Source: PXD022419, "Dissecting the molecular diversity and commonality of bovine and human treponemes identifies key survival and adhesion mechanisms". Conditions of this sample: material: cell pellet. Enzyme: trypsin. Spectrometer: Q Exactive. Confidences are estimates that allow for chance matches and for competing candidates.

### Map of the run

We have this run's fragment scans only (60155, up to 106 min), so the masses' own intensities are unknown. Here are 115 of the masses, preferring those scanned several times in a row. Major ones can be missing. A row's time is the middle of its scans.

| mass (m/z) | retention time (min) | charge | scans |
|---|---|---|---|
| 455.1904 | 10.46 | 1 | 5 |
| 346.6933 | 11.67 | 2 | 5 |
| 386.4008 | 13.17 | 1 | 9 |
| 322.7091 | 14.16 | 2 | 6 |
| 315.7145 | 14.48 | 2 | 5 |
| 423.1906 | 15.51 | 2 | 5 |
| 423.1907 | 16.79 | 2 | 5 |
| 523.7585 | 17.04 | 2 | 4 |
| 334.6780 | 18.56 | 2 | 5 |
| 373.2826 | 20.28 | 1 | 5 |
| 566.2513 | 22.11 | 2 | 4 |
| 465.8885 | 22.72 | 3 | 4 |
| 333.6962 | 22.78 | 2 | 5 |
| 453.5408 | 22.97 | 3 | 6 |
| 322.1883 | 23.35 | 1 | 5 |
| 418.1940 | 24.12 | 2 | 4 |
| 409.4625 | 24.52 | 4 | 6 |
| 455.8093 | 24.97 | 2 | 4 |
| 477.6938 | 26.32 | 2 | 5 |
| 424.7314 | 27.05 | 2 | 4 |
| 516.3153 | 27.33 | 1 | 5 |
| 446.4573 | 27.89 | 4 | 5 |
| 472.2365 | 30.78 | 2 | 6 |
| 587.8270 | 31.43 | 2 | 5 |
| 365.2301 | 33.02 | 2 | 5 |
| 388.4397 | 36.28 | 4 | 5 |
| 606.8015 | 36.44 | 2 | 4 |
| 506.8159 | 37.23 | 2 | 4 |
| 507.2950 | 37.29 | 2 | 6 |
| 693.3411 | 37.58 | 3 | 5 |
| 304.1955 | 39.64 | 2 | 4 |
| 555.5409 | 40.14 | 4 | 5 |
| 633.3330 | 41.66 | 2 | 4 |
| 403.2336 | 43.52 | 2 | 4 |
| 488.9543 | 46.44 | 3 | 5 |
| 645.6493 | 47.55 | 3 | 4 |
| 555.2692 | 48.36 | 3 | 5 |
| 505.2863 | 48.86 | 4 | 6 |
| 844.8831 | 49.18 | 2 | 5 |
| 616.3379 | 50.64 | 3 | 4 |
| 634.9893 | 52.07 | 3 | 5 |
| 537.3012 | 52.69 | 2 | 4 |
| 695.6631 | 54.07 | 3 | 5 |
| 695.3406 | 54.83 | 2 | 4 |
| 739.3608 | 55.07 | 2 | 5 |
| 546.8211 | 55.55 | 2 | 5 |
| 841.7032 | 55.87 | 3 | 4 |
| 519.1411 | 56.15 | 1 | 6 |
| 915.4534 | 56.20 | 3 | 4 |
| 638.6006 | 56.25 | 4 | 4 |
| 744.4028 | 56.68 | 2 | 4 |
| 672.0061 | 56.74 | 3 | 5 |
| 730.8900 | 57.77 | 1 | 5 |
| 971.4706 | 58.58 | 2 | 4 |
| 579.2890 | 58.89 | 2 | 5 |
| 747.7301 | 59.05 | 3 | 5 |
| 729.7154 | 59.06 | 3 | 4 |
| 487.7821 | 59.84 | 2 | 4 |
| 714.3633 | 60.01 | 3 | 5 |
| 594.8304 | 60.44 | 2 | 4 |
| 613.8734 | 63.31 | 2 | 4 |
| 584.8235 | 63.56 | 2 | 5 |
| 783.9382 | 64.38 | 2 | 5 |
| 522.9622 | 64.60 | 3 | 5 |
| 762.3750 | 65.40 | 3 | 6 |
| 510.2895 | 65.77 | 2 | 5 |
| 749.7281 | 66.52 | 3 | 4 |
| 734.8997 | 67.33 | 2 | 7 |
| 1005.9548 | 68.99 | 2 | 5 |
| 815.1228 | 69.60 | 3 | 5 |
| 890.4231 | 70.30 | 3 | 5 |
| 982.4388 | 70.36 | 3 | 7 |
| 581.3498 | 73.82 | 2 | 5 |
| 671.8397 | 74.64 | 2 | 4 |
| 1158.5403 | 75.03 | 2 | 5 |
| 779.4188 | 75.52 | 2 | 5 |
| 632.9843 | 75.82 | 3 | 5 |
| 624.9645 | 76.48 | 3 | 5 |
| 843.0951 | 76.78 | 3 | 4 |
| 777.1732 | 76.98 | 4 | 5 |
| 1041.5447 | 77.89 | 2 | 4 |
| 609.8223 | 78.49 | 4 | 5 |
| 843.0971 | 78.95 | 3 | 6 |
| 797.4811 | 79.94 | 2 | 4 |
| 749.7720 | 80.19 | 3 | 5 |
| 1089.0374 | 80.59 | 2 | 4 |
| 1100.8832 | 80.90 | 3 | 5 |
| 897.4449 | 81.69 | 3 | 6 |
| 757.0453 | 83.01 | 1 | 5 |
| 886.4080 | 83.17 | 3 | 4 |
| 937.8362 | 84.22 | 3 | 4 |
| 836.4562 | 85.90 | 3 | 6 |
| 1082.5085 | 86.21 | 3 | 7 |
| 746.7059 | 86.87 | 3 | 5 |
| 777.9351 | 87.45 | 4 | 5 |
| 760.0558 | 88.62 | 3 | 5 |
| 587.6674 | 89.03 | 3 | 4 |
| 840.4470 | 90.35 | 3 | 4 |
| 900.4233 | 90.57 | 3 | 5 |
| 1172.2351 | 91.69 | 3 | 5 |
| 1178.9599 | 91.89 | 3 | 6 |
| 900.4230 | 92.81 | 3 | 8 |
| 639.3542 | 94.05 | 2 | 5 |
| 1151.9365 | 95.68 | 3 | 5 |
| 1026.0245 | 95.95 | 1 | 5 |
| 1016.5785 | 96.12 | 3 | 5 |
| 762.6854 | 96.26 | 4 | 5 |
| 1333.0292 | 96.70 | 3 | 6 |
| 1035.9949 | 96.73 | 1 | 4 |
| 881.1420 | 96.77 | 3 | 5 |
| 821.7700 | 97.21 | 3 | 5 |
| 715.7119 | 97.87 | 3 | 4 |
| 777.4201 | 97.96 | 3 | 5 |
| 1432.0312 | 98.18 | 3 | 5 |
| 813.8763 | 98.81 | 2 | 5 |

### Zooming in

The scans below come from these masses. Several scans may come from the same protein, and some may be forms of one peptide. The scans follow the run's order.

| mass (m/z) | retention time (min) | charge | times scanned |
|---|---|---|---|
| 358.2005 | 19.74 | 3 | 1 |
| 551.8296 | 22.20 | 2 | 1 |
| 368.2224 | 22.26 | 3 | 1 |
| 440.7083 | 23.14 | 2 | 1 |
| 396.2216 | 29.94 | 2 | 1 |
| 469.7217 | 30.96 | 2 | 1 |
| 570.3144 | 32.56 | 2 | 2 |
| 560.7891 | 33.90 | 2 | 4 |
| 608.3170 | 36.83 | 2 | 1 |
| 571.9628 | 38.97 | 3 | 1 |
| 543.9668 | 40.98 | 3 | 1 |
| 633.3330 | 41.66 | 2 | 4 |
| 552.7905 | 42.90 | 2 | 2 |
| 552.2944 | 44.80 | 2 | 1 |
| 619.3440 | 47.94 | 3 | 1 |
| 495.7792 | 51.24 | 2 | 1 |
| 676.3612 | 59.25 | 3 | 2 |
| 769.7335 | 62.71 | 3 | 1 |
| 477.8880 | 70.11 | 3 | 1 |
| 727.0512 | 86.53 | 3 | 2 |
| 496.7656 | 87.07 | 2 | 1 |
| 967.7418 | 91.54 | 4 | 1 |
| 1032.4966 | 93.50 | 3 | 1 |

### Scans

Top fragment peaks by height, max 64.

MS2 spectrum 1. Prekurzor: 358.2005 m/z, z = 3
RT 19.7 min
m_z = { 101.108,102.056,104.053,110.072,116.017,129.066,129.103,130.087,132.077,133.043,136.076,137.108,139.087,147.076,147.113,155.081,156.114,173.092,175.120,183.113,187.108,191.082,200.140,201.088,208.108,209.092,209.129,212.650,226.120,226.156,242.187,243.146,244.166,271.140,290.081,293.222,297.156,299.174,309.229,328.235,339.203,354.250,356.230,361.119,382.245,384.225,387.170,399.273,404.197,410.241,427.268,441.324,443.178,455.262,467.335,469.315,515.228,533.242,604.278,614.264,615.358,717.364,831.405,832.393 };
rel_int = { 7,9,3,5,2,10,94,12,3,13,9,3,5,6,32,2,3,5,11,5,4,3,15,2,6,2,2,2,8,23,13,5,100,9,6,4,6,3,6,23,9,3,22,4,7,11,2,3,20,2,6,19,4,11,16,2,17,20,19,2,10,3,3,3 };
Best candidate: IKNIAEC(+57.02)PK (99%)
Protein: Uncharacterized protein (FUT82_06705, A0A0B7GTJ3, Treponema phagedenis)
Annotation: 147.113 y1, 244.166 y2, 404.197 y3, 533.242 y4, 604.278 y5, 717.364 y6, 831.405 y7, 242.187 b2, 356.230 b3, 469.315 b4, 129.103 y1-H2O, 130.087 y1-NH3, 387.170 y3-NH3, 515.228 y4-H2O, 339.203 b3-NH3, 226.156 b4-H2O^2+, 328.235 a3, 173.092 internal AE-CO, 201.088 internal AE, 243.146 internal KN, 290.081 internal EC(+57.02), 299.174 internal NIA, 361.119 internal AEC(+57.02), 427.268 internal KNIA, 101.108 immonium K, 102.056 immonium E, 133.043 immonium C(cam)

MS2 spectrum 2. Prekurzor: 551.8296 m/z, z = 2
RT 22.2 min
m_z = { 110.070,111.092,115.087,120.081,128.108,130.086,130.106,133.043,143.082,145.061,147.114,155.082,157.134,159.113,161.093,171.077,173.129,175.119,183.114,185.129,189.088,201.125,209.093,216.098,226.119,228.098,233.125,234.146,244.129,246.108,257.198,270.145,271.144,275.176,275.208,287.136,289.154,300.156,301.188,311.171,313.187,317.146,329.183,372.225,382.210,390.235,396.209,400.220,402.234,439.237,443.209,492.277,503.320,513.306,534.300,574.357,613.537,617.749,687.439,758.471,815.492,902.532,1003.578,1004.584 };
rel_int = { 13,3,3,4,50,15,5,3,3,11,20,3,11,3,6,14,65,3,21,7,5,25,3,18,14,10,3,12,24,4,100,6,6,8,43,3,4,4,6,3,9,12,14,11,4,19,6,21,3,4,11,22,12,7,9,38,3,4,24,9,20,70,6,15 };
Best candidate: VTSGAIAIDKK (99%)
Protein: D-aminoacyl-tRNA deacylase (dtd, A0A0B7GTI7, Treponema phagedenis)
Annotation: 147.114 y1, 275.208 y2, 390.235 y3, 503.320 y4, 574.357 y5, 687.439 y6, 758.471 y7, 815.492 y8, 902.532 y9, 1003.578 y10, 201.125 b2, 130.086 y1-NH3, 257.198 y2-H2O, 372.225 y3-H2O, 183.114 b2-H2O, 270.145 b3-H2O, 173.129 a2, 145.061 internal SG, 157.134 internal AI-CO, 161.093 internal TS-CO, 171.077 internal TS-H2O, 185.129 internal AI, 189.088 internal TS, 216.098 internal SGA, 228.098 internal TSG-H2O, 244.129 internal DK, 246.108 internal TSG, 300.156 internal AID, 313.187 internal GAIA, 317.146 internal TSGA, 329.183 internal SGAI

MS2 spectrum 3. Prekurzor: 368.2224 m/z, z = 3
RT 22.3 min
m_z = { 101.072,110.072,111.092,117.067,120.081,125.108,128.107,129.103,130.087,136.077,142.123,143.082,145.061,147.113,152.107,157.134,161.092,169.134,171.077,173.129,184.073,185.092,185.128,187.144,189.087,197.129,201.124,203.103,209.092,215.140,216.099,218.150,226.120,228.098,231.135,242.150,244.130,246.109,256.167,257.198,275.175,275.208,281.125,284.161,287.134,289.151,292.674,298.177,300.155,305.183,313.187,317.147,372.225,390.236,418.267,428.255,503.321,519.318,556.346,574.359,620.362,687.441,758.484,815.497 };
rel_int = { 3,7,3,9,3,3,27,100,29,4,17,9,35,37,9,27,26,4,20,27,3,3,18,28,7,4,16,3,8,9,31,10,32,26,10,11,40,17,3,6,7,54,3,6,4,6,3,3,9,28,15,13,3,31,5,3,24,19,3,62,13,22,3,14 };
Same neutral mass as scan 2, in a different charge state and at about the same time. The peaks in common include scan 2's y1, y2, y3, y4, y5, y6, y7 and y8.
Best candidate: VTSGAIAIDKK (99%)
Protein: D-aminoacyl-tRNA deacylase (dtd, A0A0B7GTI7, Treponema phagedenis)
Annotation: 147.113 y1, 275.208 y2, 390.236 y3, 503.321 y4, 574.359 y5, 687.441 y6, 758.484 y7, 815.497 y8, 201.124 b2, 129.103 y1-H2O, 130.087 y1-NH3, 257.198 y2-H2O, 372.225 y3-H2O, 556.346 y5-H2O, 173.129 a2, 216.099 internal SGA, 228.098 internal TSG-H2O, 242.150 internal GAI, 246.109 internal TSG, 256.167 internal AIA, 300.155 internal AID, 313.187 internal GAIA, 317.147 internal TSGA, 428.255 internal AIDK
Looks chimeric with: LTTLSAK, 2+, precursor 367.23. Ions: 215.140 b2, 218.150 y2, 305.183 y3, 418.267 y4, 519.318 y5, 620.362 y6

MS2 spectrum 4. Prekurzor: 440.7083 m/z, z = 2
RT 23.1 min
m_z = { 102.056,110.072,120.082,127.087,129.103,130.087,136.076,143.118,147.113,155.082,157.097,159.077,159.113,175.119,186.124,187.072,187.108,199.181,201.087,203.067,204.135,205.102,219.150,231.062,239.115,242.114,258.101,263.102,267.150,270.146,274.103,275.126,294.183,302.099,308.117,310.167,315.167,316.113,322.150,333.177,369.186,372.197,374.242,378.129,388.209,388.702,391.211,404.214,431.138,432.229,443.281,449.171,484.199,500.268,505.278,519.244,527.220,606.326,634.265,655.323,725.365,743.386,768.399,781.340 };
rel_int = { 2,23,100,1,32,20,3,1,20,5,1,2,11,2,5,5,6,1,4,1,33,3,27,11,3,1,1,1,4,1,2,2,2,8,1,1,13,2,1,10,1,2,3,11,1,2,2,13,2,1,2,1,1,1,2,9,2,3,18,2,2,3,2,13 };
Best candidate: VFDDAEGK (99%)
Protein: D-aminoacyl-tRNA deacylase (dtd, A0A0B7GTI7, Treponema phagedenis)
Annotation: 147.113 y1, 204.135 y2, 333.177 y3, 404.214 y4, 519.244 y5, 634.265 y6, 781.340 y7, 129.103 y1-H2O, 130.087 y1-NH3, 186.124 y2-H2O, 187.108 y2-NH3, 315.167 y3-H2O, 219.150 a2, 159.077 internal DA-CO, 187.072 internal DA, 201.087 internal AE, 203.067 internal DD-CO, 231.062 internal DD, 263.102 internal FD, 302.099 internal DDA, 316.113 internal DAE, 378.129 internal FDD, 431.138 internal DDAE, 449.171 internal FDDA, 102.056 immonium E, 120.082 immonium F
Looks chimeric with: VSPGVHHTMGGIK, 3+, precursor 440.57. Ions: 374.242 y4, 505.278 y5, 606.326 y6, 743.386 y7

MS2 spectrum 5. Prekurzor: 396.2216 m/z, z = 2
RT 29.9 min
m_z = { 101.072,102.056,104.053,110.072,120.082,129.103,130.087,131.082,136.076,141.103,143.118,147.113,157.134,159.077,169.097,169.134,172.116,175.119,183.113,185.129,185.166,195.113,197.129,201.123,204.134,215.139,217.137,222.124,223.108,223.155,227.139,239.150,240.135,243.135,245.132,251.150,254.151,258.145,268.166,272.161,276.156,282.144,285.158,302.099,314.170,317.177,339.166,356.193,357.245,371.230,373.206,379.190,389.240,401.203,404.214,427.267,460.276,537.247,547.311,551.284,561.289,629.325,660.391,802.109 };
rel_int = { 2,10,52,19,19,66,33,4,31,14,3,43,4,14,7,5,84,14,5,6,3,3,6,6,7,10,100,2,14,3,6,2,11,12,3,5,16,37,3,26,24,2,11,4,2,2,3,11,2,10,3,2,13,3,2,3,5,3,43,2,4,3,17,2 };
Best candidate: MISALEK (99%)
Protein: D-aminoacyl-tRNA deacylase (dtd, A0A0B7GTI7, Treponema phagedenis)
Annotation: 147.113 y1, 276.156 y2, 389.240 y3, 460.276 y4, 547.311 y5, 660.391 y6, 245.132 b2, 129.103 y1-H2O, 130.087 y1-NH3, 258.145 y2-H2O, 371.230 y3-H2O, 217.137 a2, 131.082 internal SA-CO, 157.134 internal AL-CO, 159.077 internal SA, 183.113 internal IS-H2O, 185.129 internal AL, 201.123 internal IS, 215.139 internal LE-CO, 243.135 internal LE, 254.151 internal ISA-H2O, 272.161 internal ISA, 314.170 internal ALE, 401.203 internal SALE, 102.056 immonium E, 104.053 immonium M

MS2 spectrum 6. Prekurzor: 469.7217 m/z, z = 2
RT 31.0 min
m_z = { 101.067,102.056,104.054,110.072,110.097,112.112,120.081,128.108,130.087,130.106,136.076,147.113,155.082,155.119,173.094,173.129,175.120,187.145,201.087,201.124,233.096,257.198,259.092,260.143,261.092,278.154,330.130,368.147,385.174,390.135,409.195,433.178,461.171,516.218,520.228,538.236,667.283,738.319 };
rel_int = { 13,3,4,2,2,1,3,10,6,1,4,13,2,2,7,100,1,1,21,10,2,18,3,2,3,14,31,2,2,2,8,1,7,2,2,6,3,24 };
Best candidate: TVAEEMMK (99%)
Protein: HAMP domain protein (TPHV1_140040, A0A0B7GU88, Treponema phagedenis)
Annotation: 147.113 y1, 278.154 y2, 409.195 y3, 538.236 y4, 667.283 y5, 738.319 y6, 201.124 b2, 130.087 y1-NH3, 260.143 y2-H2O, 520.228 y4-H2O, 173.129 a2, 173.094 internal AE-CO, 201.087 internal AE, 233.096 internal EM-CO, 259.092 internal EE, 261.092 internal EM, 330.130 internal AEE, 390.135 internal EEM, 461.171 internal AEEM, 102.056 immonium E, 104.054 immonium M

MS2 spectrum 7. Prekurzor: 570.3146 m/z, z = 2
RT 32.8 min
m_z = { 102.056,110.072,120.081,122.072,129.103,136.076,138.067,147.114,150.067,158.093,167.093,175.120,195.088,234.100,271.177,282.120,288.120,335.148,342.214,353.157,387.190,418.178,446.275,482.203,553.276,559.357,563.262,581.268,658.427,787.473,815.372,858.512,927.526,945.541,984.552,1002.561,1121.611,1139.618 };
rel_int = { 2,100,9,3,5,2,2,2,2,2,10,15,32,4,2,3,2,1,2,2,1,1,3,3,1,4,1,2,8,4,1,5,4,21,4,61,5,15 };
Best candidate: HGSAEVLSAIR (95%)
Protein: HAMP domain protein (TPHV1_140040, A0A0B7GU88, Treponema phagedenis)
Annotation: 175.120 y1, 446.275 y4, 559.357 y5, 658.427 y6, 787.473 y7, 858.512 y8, 945.541 y9, 1002.561 y10, 195.088 b2, 282.120 b3, 353.157 b4, 482.203 b5, 581.268 b6, 158.093 y1-NH3, 271.177 y2-NH3, 342.214 y3-NH3, 927.526 y9-H2O, 984.552 y10-H2O, 335.148 b4-H2O, 563.262 b6-H2O, 167.093 a2, 553.276 a6, 1139.618 precursor, 288.120 internal SAE, 387.190 internal SAEV, 102.056 immonium E, 110.072 immonium H

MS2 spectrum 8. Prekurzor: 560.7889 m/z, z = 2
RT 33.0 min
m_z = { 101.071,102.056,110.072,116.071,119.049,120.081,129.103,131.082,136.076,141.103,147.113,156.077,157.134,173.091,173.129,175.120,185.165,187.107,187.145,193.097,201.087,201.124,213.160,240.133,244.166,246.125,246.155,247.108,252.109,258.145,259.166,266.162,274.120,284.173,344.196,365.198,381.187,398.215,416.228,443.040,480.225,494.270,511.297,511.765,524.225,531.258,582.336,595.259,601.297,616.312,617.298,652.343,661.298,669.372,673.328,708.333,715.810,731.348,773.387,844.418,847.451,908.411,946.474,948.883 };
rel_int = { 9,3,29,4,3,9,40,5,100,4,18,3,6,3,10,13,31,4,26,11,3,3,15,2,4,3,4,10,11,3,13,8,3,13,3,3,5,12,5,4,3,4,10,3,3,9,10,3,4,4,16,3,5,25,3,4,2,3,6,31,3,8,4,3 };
Best candidate: LVAEIDSAM(+15.99)R (90%)
Protein: HAMP domain protein (TPHV1_140040, A0A0B7GU88, Treponema phagedenis)
Annotation: 175.120 y1, 480.225 y4, 595.259 y5, 708.333 y6, 908.411 y8, 213.160 b2, 946.474 b9, 416.228 y4-CH4SO, 531.258 y5-CH4SO, 844.418 y8-CH4SO, 185.165 a2, 102.056 immonium E

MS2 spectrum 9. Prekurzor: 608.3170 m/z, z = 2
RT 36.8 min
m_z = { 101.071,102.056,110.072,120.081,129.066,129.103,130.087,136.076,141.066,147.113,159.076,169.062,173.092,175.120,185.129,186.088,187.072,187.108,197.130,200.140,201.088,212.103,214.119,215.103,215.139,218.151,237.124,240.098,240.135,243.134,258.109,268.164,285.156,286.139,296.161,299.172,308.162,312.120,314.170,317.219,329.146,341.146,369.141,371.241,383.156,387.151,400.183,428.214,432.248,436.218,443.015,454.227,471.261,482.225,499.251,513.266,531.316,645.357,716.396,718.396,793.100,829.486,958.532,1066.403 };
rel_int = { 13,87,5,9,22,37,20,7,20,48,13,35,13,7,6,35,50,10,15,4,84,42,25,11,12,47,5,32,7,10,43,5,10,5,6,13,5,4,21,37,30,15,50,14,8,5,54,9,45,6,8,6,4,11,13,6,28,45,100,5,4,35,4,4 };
Best candidate: EGAELANVDVAK (99%)
Protein: HAMP domain protein (TPHV1_140040, A0A0B7GU88, Treponema phagedenis)
Annotation: 147.113 y1, 218.151 y2, 317.219 y3, 432.248 y4, 531.316 y5, 645.357 y6, 716.396 y7, 829.486 y8, 958.532 y9, 187.072 b2, 258.109 b3, 387.151 b4, 129.103 y1-H2O, 130.087 y1-NH3, 200.140 y2-H2O, 169.062 b2-H2O, 240.098 b3-H2O, 369.141 b4-H2O, 482.225 b5-H2O, 102.056 a1, 159.076 a2, 101.071 internal GA-CO, 129.066 internal GA, 173.092 internal AE-CO, 185.129 internal LA, 186.088 internal AN, 187.108 internal VD-CO, 201.088 internal AE, 214.119 internal NV, 215.103 internal VD, 215.139 internal EL-CO, 243.134 internal EL, 285.156 internal ANV, 286.139 internal DVA, 296.161 internal AEL-H2O, 299.172 internal LAN, 314.170 internal AEL, 329.146 internal NVD, 400.183 internal ANVD, 428.214 internal ELAN

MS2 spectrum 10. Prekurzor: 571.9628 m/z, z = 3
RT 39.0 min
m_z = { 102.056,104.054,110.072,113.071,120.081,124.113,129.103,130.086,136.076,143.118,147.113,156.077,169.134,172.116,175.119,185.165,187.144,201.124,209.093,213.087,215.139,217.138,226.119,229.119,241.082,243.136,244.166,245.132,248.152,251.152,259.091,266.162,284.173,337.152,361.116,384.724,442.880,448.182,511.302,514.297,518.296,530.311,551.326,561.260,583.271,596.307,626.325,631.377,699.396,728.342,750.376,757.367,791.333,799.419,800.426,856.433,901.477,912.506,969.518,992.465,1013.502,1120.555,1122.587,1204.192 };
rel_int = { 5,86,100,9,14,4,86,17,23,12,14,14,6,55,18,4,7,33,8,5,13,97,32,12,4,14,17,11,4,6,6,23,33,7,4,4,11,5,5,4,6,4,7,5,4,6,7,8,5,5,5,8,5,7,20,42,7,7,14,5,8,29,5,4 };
Best candidate: MLEENKIVMDNLHK (99%)
Protein: HAMP domain protein (TPHV1_140040, A0A0B7GU88, Treponema phagedenis)
Annotation: 147.113 y1, 284.173 y2, 511.302 y4, 626.325 y5, 757.367 y6, 856.433 y7, 969.518 y8, 245.132 b2, 129.103 y1-H2O, 130.086 y1-NH3, 266.162 y2-H2O, 217.138 a2, 215.139 internal LE-CO, 241.082 internal EE-H2O, 243.136 internal LE, 251.152 internal LH, 259.091 internal EE, 361.116 internal MDN, 102.056 immonium E, 104.054 immonium M, 110.072 immonium H

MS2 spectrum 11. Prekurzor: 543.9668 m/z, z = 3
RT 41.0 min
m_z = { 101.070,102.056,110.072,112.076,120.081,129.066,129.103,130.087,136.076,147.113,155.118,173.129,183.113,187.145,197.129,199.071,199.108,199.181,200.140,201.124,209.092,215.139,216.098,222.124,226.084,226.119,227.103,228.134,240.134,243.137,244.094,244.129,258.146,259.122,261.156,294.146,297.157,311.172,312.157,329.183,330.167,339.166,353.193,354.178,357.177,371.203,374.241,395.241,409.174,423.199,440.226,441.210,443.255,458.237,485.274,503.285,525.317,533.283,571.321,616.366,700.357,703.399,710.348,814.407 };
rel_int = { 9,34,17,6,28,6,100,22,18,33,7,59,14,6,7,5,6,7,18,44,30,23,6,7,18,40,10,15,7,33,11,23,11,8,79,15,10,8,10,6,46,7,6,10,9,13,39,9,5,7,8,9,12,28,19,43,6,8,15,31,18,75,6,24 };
Best candidate: NKQSIENLSIEINK (99%)
Protein: HAMP domain protein (TPHV1_140040, A0A0B7GU88, Treponema phagedenis)
Annotation: 147.113 y1, 261.156 y2, 374.241 y3, 503.285 y4, 616.366 y5, 703.399 y6, 371.203 b3, 458.237 b4, 571.321 b5, 700.357 b6, 814.407 b7, 129.103 y1-H2O, 130.087 y1-NH3, 244.129 y2-NH3, 485.274 y4-H2O, 243.137 y4-H2O^2+, 226.119 b2-NH3, 353.193 b3-H2O, 354.178 b3-NH3, 440.226 b4-H2O, 441.210 b4-NH3, 173.129 internal SI-CO, 183.113 internal SI-H2O, 200.140 internal NL-CO, 201.124 internal SI, 216.098 internal QS, 226.084 internal EN-H2O, 228.134 internal NL, 244.094 internal EN, 311.172 internal QSI-H2O, 312.157 internal SIE-H2O, 329.183 internal QSI, 330.167 internal SIE, 339.166 internal IEN-H2O, 357.177 internal IEN, 101.070 immonium Q, 102.056 immonium E

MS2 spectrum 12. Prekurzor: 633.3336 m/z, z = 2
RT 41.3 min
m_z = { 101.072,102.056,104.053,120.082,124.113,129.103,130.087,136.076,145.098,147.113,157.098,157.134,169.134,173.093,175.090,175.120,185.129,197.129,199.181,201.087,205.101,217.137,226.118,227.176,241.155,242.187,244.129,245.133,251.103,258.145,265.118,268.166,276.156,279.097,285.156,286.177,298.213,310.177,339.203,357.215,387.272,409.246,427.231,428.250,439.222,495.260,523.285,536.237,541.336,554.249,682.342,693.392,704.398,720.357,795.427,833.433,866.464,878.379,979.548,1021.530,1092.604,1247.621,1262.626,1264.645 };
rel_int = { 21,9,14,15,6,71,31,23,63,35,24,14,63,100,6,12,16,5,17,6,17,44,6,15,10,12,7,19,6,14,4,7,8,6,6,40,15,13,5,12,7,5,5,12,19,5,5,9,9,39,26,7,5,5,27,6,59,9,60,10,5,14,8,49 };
Best candidate: IMAEQGLNVYK (99%)
Protein: L-serine dehydratase (sdaAB, A0A0B7GT57, Treponema phagedenis)
Annotation: 147.113 y1, 310.177 y2, 409.246 y3, 523.285 y4, 693.392 y6, 1021.530 y9, 245.133 b2, 129.103 y1-H2O, 130.087 y1-NH3, 217.137 a2, 101.072 immonium Q, 102.056 immonium E, 104.053 immonium M, 136.076 immonium Y
Looks chimeric with: TAILALKDYEK, 2+, precursor 632.86. Ions: 173.093 b2, 276.156 y2, 286.177 b3, 439.222 y3, 554.249 y4, 682.342 y5, 795.427 y6, 866.464 y7, 979.548 y8

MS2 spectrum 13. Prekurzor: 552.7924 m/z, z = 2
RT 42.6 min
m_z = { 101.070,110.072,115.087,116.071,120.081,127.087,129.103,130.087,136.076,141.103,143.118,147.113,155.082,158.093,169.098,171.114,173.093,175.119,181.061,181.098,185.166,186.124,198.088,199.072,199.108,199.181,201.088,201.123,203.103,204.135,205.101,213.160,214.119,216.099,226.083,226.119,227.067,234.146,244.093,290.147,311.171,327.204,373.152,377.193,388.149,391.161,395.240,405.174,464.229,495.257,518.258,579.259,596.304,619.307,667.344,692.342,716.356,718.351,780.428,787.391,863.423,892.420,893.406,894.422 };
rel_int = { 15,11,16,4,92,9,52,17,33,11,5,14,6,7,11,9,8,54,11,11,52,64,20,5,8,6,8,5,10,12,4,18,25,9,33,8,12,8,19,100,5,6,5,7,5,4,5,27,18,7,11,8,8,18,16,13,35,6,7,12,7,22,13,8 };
Relative to scan 8, this peptide measures about 15.99 Da lighter. Shared peaks include scan 8's b2 and y1. Shifted by that mass: scan 8's y4 to 464.229, y5 to 579.259, y6 to 692.342, y8 to 892.420.
Best candidate: LVAEIDSAMR (99%)
Protein: HAMP domain protein (TPHV1_140040, A0A0B7GU88, Treponema phagedenis)
Annotation: 175.119 y1, 377.193 y3, 464.229 y4, 579.259 y5, 692.342 y6, 892.420 y8, 213.160 b2, 158.093 y1-NH3, 185.166 a2

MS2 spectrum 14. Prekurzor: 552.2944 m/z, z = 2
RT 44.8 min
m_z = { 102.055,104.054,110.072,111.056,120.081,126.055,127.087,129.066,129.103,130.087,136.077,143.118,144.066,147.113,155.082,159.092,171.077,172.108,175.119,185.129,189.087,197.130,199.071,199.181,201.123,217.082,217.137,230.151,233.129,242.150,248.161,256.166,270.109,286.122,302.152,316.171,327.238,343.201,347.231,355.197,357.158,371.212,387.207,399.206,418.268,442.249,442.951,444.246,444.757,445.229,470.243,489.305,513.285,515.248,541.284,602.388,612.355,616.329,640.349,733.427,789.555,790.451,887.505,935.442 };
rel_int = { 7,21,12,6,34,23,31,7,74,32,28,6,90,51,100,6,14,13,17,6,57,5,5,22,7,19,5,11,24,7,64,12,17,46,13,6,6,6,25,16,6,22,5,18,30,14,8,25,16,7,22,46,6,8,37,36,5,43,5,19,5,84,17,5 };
Best candidate: DTPGMIAAVTK (99%)
Protein: L-serine dehydratase (sdaAB, A0A0B7GT57, Treponema phagedenis)
Annotation: 147.113 y1, 248.161 y2, 347.231 y3, 418.268 y4, 489.305 y5, 602.388 y6, 733.427 y7, 790.451 y8, 887.505 y9, 217.082 b2, 129.103 y1-H2O, 130.087 y1-NH3, 230.151 y2-H2O, 199.071 b2-H2O, 189.087 a2, 242.150 internal AAV, 256.166 internal IAA, 286.122 internal PGM, 302.152 internal GMI, 316.171 internal MIA, 343.201 internal AAVT, 387.207 internal MIAA, 399.206 internal PGMI, 470.243 internal PGMIA, 541.284 internal PGMIAA, 104.054 immonium M

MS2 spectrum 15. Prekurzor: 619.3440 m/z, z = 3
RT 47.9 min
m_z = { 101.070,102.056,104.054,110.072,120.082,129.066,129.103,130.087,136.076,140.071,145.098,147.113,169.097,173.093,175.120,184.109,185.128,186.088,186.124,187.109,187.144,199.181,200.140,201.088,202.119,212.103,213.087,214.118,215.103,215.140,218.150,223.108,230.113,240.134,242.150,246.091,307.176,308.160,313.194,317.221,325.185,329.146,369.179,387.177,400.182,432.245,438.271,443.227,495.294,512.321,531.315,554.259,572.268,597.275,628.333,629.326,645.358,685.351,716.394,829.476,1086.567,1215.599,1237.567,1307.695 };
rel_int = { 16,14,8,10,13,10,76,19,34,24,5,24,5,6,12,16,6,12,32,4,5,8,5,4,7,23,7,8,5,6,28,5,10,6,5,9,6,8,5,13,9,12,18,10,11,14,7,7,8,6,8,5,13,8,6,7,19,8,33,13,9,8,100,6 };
Against scan 9, the neutral mass is about 640.39 Da heavier. Shared peaks include that scan's y1, y2, y3, y4, y5, y6, y7 and y8.
Best candidate: QTLLGKEGAELANVDVAK (99%)
Protein: HAMP domain protein (TPHV1_140040, A0A0B7GU88, Treponema phagedenis)
Annotation: 147.113 y1, 218.150 y2, 317.221 y3, 432.245 y4, 531.315 y5, 645.358 y6, 716.394 y7, 829.476 y8, 1086.567 y11, 230.113 b2, 129.103 y1-H2O, 130.087 y1-NH3, 200.140 y2-H2O, 628.333 y6-NH3, 212.103 b2-H2O, 213.087 b2-NH3, 325.185 b3-H2O, 438.271 b4-H2O, 495.294 b5-H2O, 1307.695 b13-H2O, 101.070 a1, 202.119 a2, 329.146 internal NVD, 400.182 internal ANVD, 102.056 immonium E

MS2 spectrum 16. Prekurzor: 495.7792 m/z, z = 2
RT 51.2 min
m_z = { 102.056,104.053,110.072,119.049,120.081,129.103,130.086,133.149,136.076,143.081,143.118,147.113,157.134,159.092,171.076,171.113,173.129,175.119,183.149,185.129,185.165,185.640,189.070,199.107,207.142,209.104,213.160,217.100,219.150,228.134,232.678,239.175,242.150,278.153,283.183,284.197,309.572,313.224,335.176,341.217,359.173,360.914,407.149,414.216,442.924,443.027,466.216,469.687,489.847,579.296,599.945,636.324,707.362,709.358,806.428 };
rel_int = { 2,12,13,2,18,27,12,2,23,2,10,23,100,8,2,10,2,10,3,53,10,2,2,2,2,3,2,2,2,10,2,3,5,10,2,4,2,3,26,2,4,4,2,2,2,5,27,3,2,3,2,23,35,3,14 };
Best candidate: ALVAGIMGMK (99%)
Protein: L-serine dehydratase (sdaAB, A0A0B7GT57, Treponema phagedenis)
Annotation: 147.113 y1, 278.153 y2, 335.176 y3, 466.216 y4, 579.296 y5, 636.324 y6, 707.362 y7, 806.428 y8, 185.129 b2, 284.197 b3, 129.103 y1-H2O, 130.086 y1-NH3, 157.134 a2, 143.118 internal VA-CO, 171.113 internal VA, 185.165 internal LV-CO, 189.070 internal MG, 213.160 internal LV, 228.134 internal VAG, 242.150 internal AGI, 341.217 internal LVAG, 359.173 internal GIMG, 104.053 immonium M

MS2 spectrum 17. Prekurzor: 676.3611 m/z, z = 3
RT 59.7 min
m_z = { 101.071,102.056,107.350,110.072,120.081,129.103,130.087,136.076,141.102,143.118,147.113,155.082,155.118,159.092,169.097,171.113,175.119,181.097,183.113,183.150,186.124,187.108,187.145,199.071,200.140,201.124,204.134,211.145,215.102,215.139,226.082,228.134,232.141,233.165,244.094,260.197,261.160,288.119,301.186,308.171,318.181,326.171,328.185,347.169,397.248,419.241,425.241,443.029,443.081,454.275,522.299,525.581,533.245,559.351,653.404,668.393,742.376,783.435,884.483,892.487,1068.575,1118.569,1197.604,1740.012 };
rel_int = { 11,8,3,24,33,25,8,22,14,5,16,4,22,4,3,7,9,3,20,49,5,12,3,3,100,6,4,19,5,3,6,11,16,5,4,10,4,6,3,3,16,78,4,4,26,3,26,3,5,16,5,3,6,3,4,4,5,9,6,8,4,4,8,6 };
Best candidate: no peptide assigned

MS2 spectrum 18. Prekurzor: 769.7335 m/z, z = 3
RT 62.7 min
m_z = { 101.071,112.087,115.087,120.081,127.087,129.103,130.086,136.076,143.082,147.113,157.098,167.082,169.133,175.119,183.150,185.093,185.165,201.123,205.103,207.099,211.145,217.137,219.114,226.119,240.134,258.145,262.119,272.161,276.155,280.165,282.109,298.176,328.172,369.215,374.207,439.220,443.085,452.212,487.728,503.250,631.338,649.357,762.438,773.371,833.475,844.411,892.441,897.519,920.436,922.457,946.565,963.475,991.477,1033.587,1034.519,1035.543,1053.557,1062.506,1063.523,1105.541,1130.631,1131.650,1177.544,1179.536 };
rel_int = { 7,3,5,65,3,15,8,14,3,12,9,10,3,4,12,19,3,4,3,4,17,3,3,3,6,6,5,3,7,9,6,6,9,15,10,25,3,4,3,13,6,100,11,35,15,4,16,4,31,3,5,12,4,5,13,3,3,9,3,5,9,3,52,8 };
Best candidate: GNRPSFNFAADPSIAIPLYEK (99%)
Protein: D-aminoacyl-tRNA deacylase (dtd, A0A0B7GTI7, Treponema phagedenis)
Annotation: 147.113 y1, 276.155 y2, 439.220 y3, 649.357 y5, 762.438 y6, 833.475 y7, 946.565 y8, 1033.587 y9, 1130.631 y10, 328.172 b3, 773.371 b7, 920.436 b8, 991.477 b9, 1062.506 b10, 1177.544 b11, 129.103 y1-H2O, 130.086 y1-NH3, 258.145 y2-H2O, 631.338 y5-H2O, 452.212 b8-NH3^2+, 487.728 b9-NH3^2+, 892.441 a8, 963.475 a9, 1034.519 a10, 115.087 internal AA-CO, 143.082 internal AA, 157.098 internal PS-CO, 167.082 internal PS-H2O, 183.150 internal IP-CO, 185.093 internal PS, 201.123 internal SI, 211.145 internal IP, 219.114 internal FA, 262.119 internal FN, 272.161 internal SIA, 280.165 internal PSI-H2O, 298.176 internal PSI, 369.215 internal PSIA, 374.207 internal PLY, 503.250 internal PLYE, 112.087 immonium R-NH3, 120.081 immonium F, 136.076 immonium Y

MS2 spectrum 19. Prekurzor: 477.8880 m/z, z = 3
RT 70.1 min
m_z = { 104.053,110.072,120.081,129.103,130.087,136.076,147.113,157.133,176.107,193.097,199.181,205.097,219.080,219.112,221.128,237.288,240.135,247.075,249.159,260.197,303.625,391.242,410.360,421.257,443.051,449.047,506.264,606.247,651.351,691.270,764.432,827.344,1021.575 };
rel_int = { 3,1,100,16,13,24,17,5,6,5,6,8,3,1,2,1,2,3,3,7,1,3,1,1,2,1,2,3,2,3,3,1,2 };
Best candidate: none found

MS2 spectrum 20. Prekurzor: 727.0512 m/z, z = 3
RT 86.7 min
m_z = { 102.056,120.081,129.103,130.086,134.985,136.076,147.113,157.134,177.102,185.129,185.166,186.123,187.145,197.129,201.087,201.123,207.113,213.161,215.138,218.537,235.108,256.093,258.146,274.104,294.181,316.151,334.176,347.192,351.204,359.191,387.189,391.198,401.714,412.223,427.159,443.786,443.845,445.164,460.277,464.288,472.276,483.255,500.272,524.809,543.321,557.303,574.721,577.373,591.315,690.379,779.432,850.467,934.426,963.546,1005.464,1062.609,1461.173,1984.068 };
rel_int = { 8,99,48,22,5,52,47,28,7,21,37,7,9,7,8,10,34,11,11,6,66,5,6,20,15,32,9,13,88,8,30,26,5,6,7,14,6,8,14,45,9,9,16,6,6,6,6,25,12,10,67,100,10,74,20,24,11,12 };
Best candidate: LTISGAAAENVFSEVVMLAEK (90%)
Protein: HAMP domain protein (TPHV1_140040, A0A0B7GU88, Treponema phagedenis)
Annotation: 147.113 y1, 347.192 y3, 460.277 y4, 591.315 y5, 690.379 y6, 215.138 b2, 472.276 b5, 543.321 b6, 129.103 y1-H2O, 130.086 y1-NH3, 258.146 y2-H2O, 197.129 b2-H2O, 187.145 a2, 316.151 internal SEV, 359.191 internal TISG, 102.056 immonium E, 120.081 immonium F
Looks chimeric with: YAVGVANGSDALVIASDILGFK, 3+, precursor 727.39. Ions: 235.108 b2, 294.181 y2, 334.176 b3, 351.204 y3, 391.198 b4, 464.288 y4, 577.373 y5, 779.432 y7, 850.467 y8, 934.426 b10, 963.546 y9, 1005.464 b11

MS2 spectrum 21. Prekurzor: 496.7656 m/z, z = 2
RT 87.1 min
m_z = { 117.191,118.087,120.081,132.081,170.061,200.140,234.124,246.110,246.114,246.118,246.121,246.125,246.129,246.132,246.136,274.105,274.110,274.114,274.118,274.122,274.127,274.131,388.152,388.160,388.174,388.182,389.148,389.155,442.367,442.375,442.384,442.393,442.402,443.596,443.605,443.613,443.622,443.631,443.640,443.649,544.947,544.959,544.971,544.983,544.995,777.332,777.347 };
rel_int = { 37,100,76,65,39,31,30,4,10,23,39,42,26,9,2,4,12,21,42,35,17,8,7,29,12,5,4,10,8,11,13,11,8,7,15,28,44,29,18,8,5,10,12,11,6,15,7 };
Best candidate: unknown

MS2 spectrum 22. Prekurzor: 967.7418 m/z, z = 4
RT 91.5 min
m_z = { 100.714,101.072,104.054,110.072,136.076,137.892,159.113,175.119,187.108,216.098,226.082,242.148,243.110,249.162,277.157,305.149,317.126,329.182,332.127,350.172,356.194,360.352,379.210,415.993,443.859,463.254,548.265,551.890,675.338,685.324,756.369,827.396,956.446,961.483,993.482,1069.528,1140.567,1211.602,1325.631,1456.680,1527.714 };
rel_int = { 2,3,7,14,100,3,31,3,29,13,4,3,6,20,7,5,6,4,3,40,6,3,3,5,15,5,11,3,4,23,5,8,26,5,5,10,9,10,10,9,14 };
Best candidate: SVYLMEASQIIQHIASQTNLLAMNAAIEAAHAGDTGK (90%)
Protein: HAMP domain protein (TPHV1_140040, A0A0B7GU88, Treponema phagedenis)
Annotation: 548.265 y6, 685.324 y7, 756.369 y8, 827.396 y9, 956.446 y10, 1069.528 y11, 1140.567 y12, 1211.602 y13, 1325.631 y14, 1456.680 y15, 1527.714 y16, 187.108 b2, 350.172 b3, 463.254 b4, 159.113 a2, 216.098 internal SQ, 242.148 internal QI, 317.126 internal AMN, 329.182 internal SQI, 332.127 internal MEA, 379.210 internal IQH, 101.072 immonium Q, 104.054 immonium M, 110.072 immonium H, 136.076 immonium Y

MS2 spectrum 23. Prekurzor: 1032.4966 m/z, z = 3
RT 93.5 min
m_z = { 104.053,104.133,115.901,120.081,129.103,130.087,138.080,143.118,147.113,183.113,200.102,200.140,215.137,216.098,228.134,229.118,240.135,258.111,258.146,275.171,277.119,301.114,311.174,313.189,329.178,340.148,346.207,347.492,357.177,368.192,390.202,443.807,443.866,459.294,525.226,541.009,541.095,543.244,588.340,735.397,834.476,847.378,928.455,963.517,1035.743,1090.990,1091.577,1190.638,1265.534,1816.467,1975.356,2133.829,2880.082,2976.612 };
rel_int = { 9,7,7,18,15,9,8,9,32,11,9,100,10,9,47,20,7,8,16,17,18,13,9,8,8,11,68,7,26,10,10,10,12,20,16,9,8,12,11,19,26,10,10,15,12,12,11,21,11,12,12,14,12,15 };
Best candidate: NITGSMNEMASGAVQIDN(+0.98)AVQEVFEIAQK (50%); else NITGSMNEMASGAVQ(+0.98)IDNAVQEVFEIAQK (20%); else NITGSMN(+0.98)EMASGAVQIDNAVQEVFEIAQK (15%); else anything else (15%)
Protein: HAMP domain protein (TPHV1_140040, A0A0B7GU88, Treponema phagedenis)
Annotation, assuming the first: 147.113 y1, 275.171 y2, 346.207 y3, 459.294 y4, 588.340 y5, 735.397 y6, 834.476 y7, 963.517 y8, 1091.577 y9, 1190.638 y10, 228.134 b2, 329.178 b3, 847.378 b8, 129.103 y1-H2O, 130.087 y1-NH3, 258.146 y2-NH3, 311.174 b3-H2O, 368.192 b4-H2O, 200.140 a2, 200.102 internal AQ, 215.137 internal IT, 216.098 internal ASG, 229.118 internal ID, 258.111 internal QE, 277.119 internal FE, 313.189 internal IAQ, 357.177 internal QID, 390.202 internal FEI, 104.053 immonium M, 120.081 immonium F

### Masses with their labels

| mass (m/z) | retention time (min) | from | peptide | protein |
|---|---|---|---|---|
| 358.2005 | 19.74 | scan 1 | IKNIAEC(+57.02)PK | Uncharacterized protein (A0A0B7GTJ3) |
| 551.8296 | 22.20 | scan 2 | VTSGAIAIDKK | dtd |
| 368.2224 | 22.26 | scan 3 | VTSGAIAIDKK | dtd |
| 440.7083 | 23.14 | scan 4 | VFDDAEGK | dtd |
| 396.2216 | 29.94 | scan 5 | MISALEK | dtd |
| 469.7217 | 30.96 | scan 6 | TVAEEMMK | HAMP domain protein (A0A0B7GU88) |
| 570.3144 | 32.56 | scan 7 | HGSAEVLSAIR | HAMP domain protein (A0A0B7GU88) |
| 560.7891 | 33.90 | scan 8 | LVAEIDSAM(+15.99)R | HAMP domain protein (A0A0B7GU88) |
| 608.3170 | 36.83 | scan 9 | EGAELANVDVAK | HAMP domain protein (A0A0B7GU88) |
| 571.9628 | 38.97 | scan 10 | MLEENKIVMDNLHK | HAMP domain protein (A0A0B7GU88) |
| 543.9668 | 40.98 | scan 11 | NKQSIENLSIEINK | HAMP domain protein (A0A0B7GU88) |
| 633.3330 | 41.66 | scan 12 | IMAEQGLNVYK | sdaAB |
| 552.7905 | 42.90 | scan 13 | LVAEIDSAMR | HAMP domain protein (A0A0B7GU88) |
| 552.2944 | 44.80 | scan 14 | DTPGMIAAVTK | sdaAB |
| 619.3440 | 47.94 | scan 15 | QTLLGKEGAELANVDVAK | HAMP domain protein (A0A0B7GU88) |
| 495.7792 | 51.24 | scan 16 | ALVAGIMGMK | sdaAB |
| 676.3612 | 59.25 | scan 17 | unlabelled | - |
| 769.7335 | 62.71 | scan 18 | GNRPSFNFAADPSIAIPLYEK | dtd |
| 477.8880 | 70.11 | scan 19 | unlabelled | - |
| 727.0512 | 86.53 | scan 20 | LTISGAAAENVFSEVVMLAEK | HAMP domain protein (A0A0B7GU88) |
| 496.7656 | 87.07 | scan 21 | unlabelled | - |
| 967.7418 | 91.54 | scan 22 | SVYLMEASQIIQHIASQTNLLAMNAAIEAAHAGDTGK | HAMP domain protein (A0A0B7GU88) |
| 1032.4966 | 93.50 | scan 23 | NITGSMNEMASGAVQIDN(+0.98)AVQEVFEIAQK (uncertain) | HAMP domain protein (A0A0B7GU88) |

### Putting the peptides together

- Scans 2, 3, 4, 5 and 18: 4 peptides of D-aminoacyl-tRNA deacylase (dtd, A0A0B7GTI7, Treponema phagedenis). These scans cover residues 8-18, 54-61 and 88-115 of its 150 residues.
- Scans 6, 7, 8, 9, 10, 11, 13, 15, 20, 22 and 23: 10 peptides of HAMP domain protein (TPHV1_140040, A0A0B7GU88, Treponema phagedenis). These scans cover residues 387-418, 423-459, 496-516, 520-529, 533-543, 565-572 and 579-621 of its 624 residues.
- Scans 12, 14 and 16: 3 peptides of L-serine dehydratase (sdaAB, A0A0B7GT57, Treponema phagedenis). These scans cover residues 60-69 and 153-174 of its 220 residues.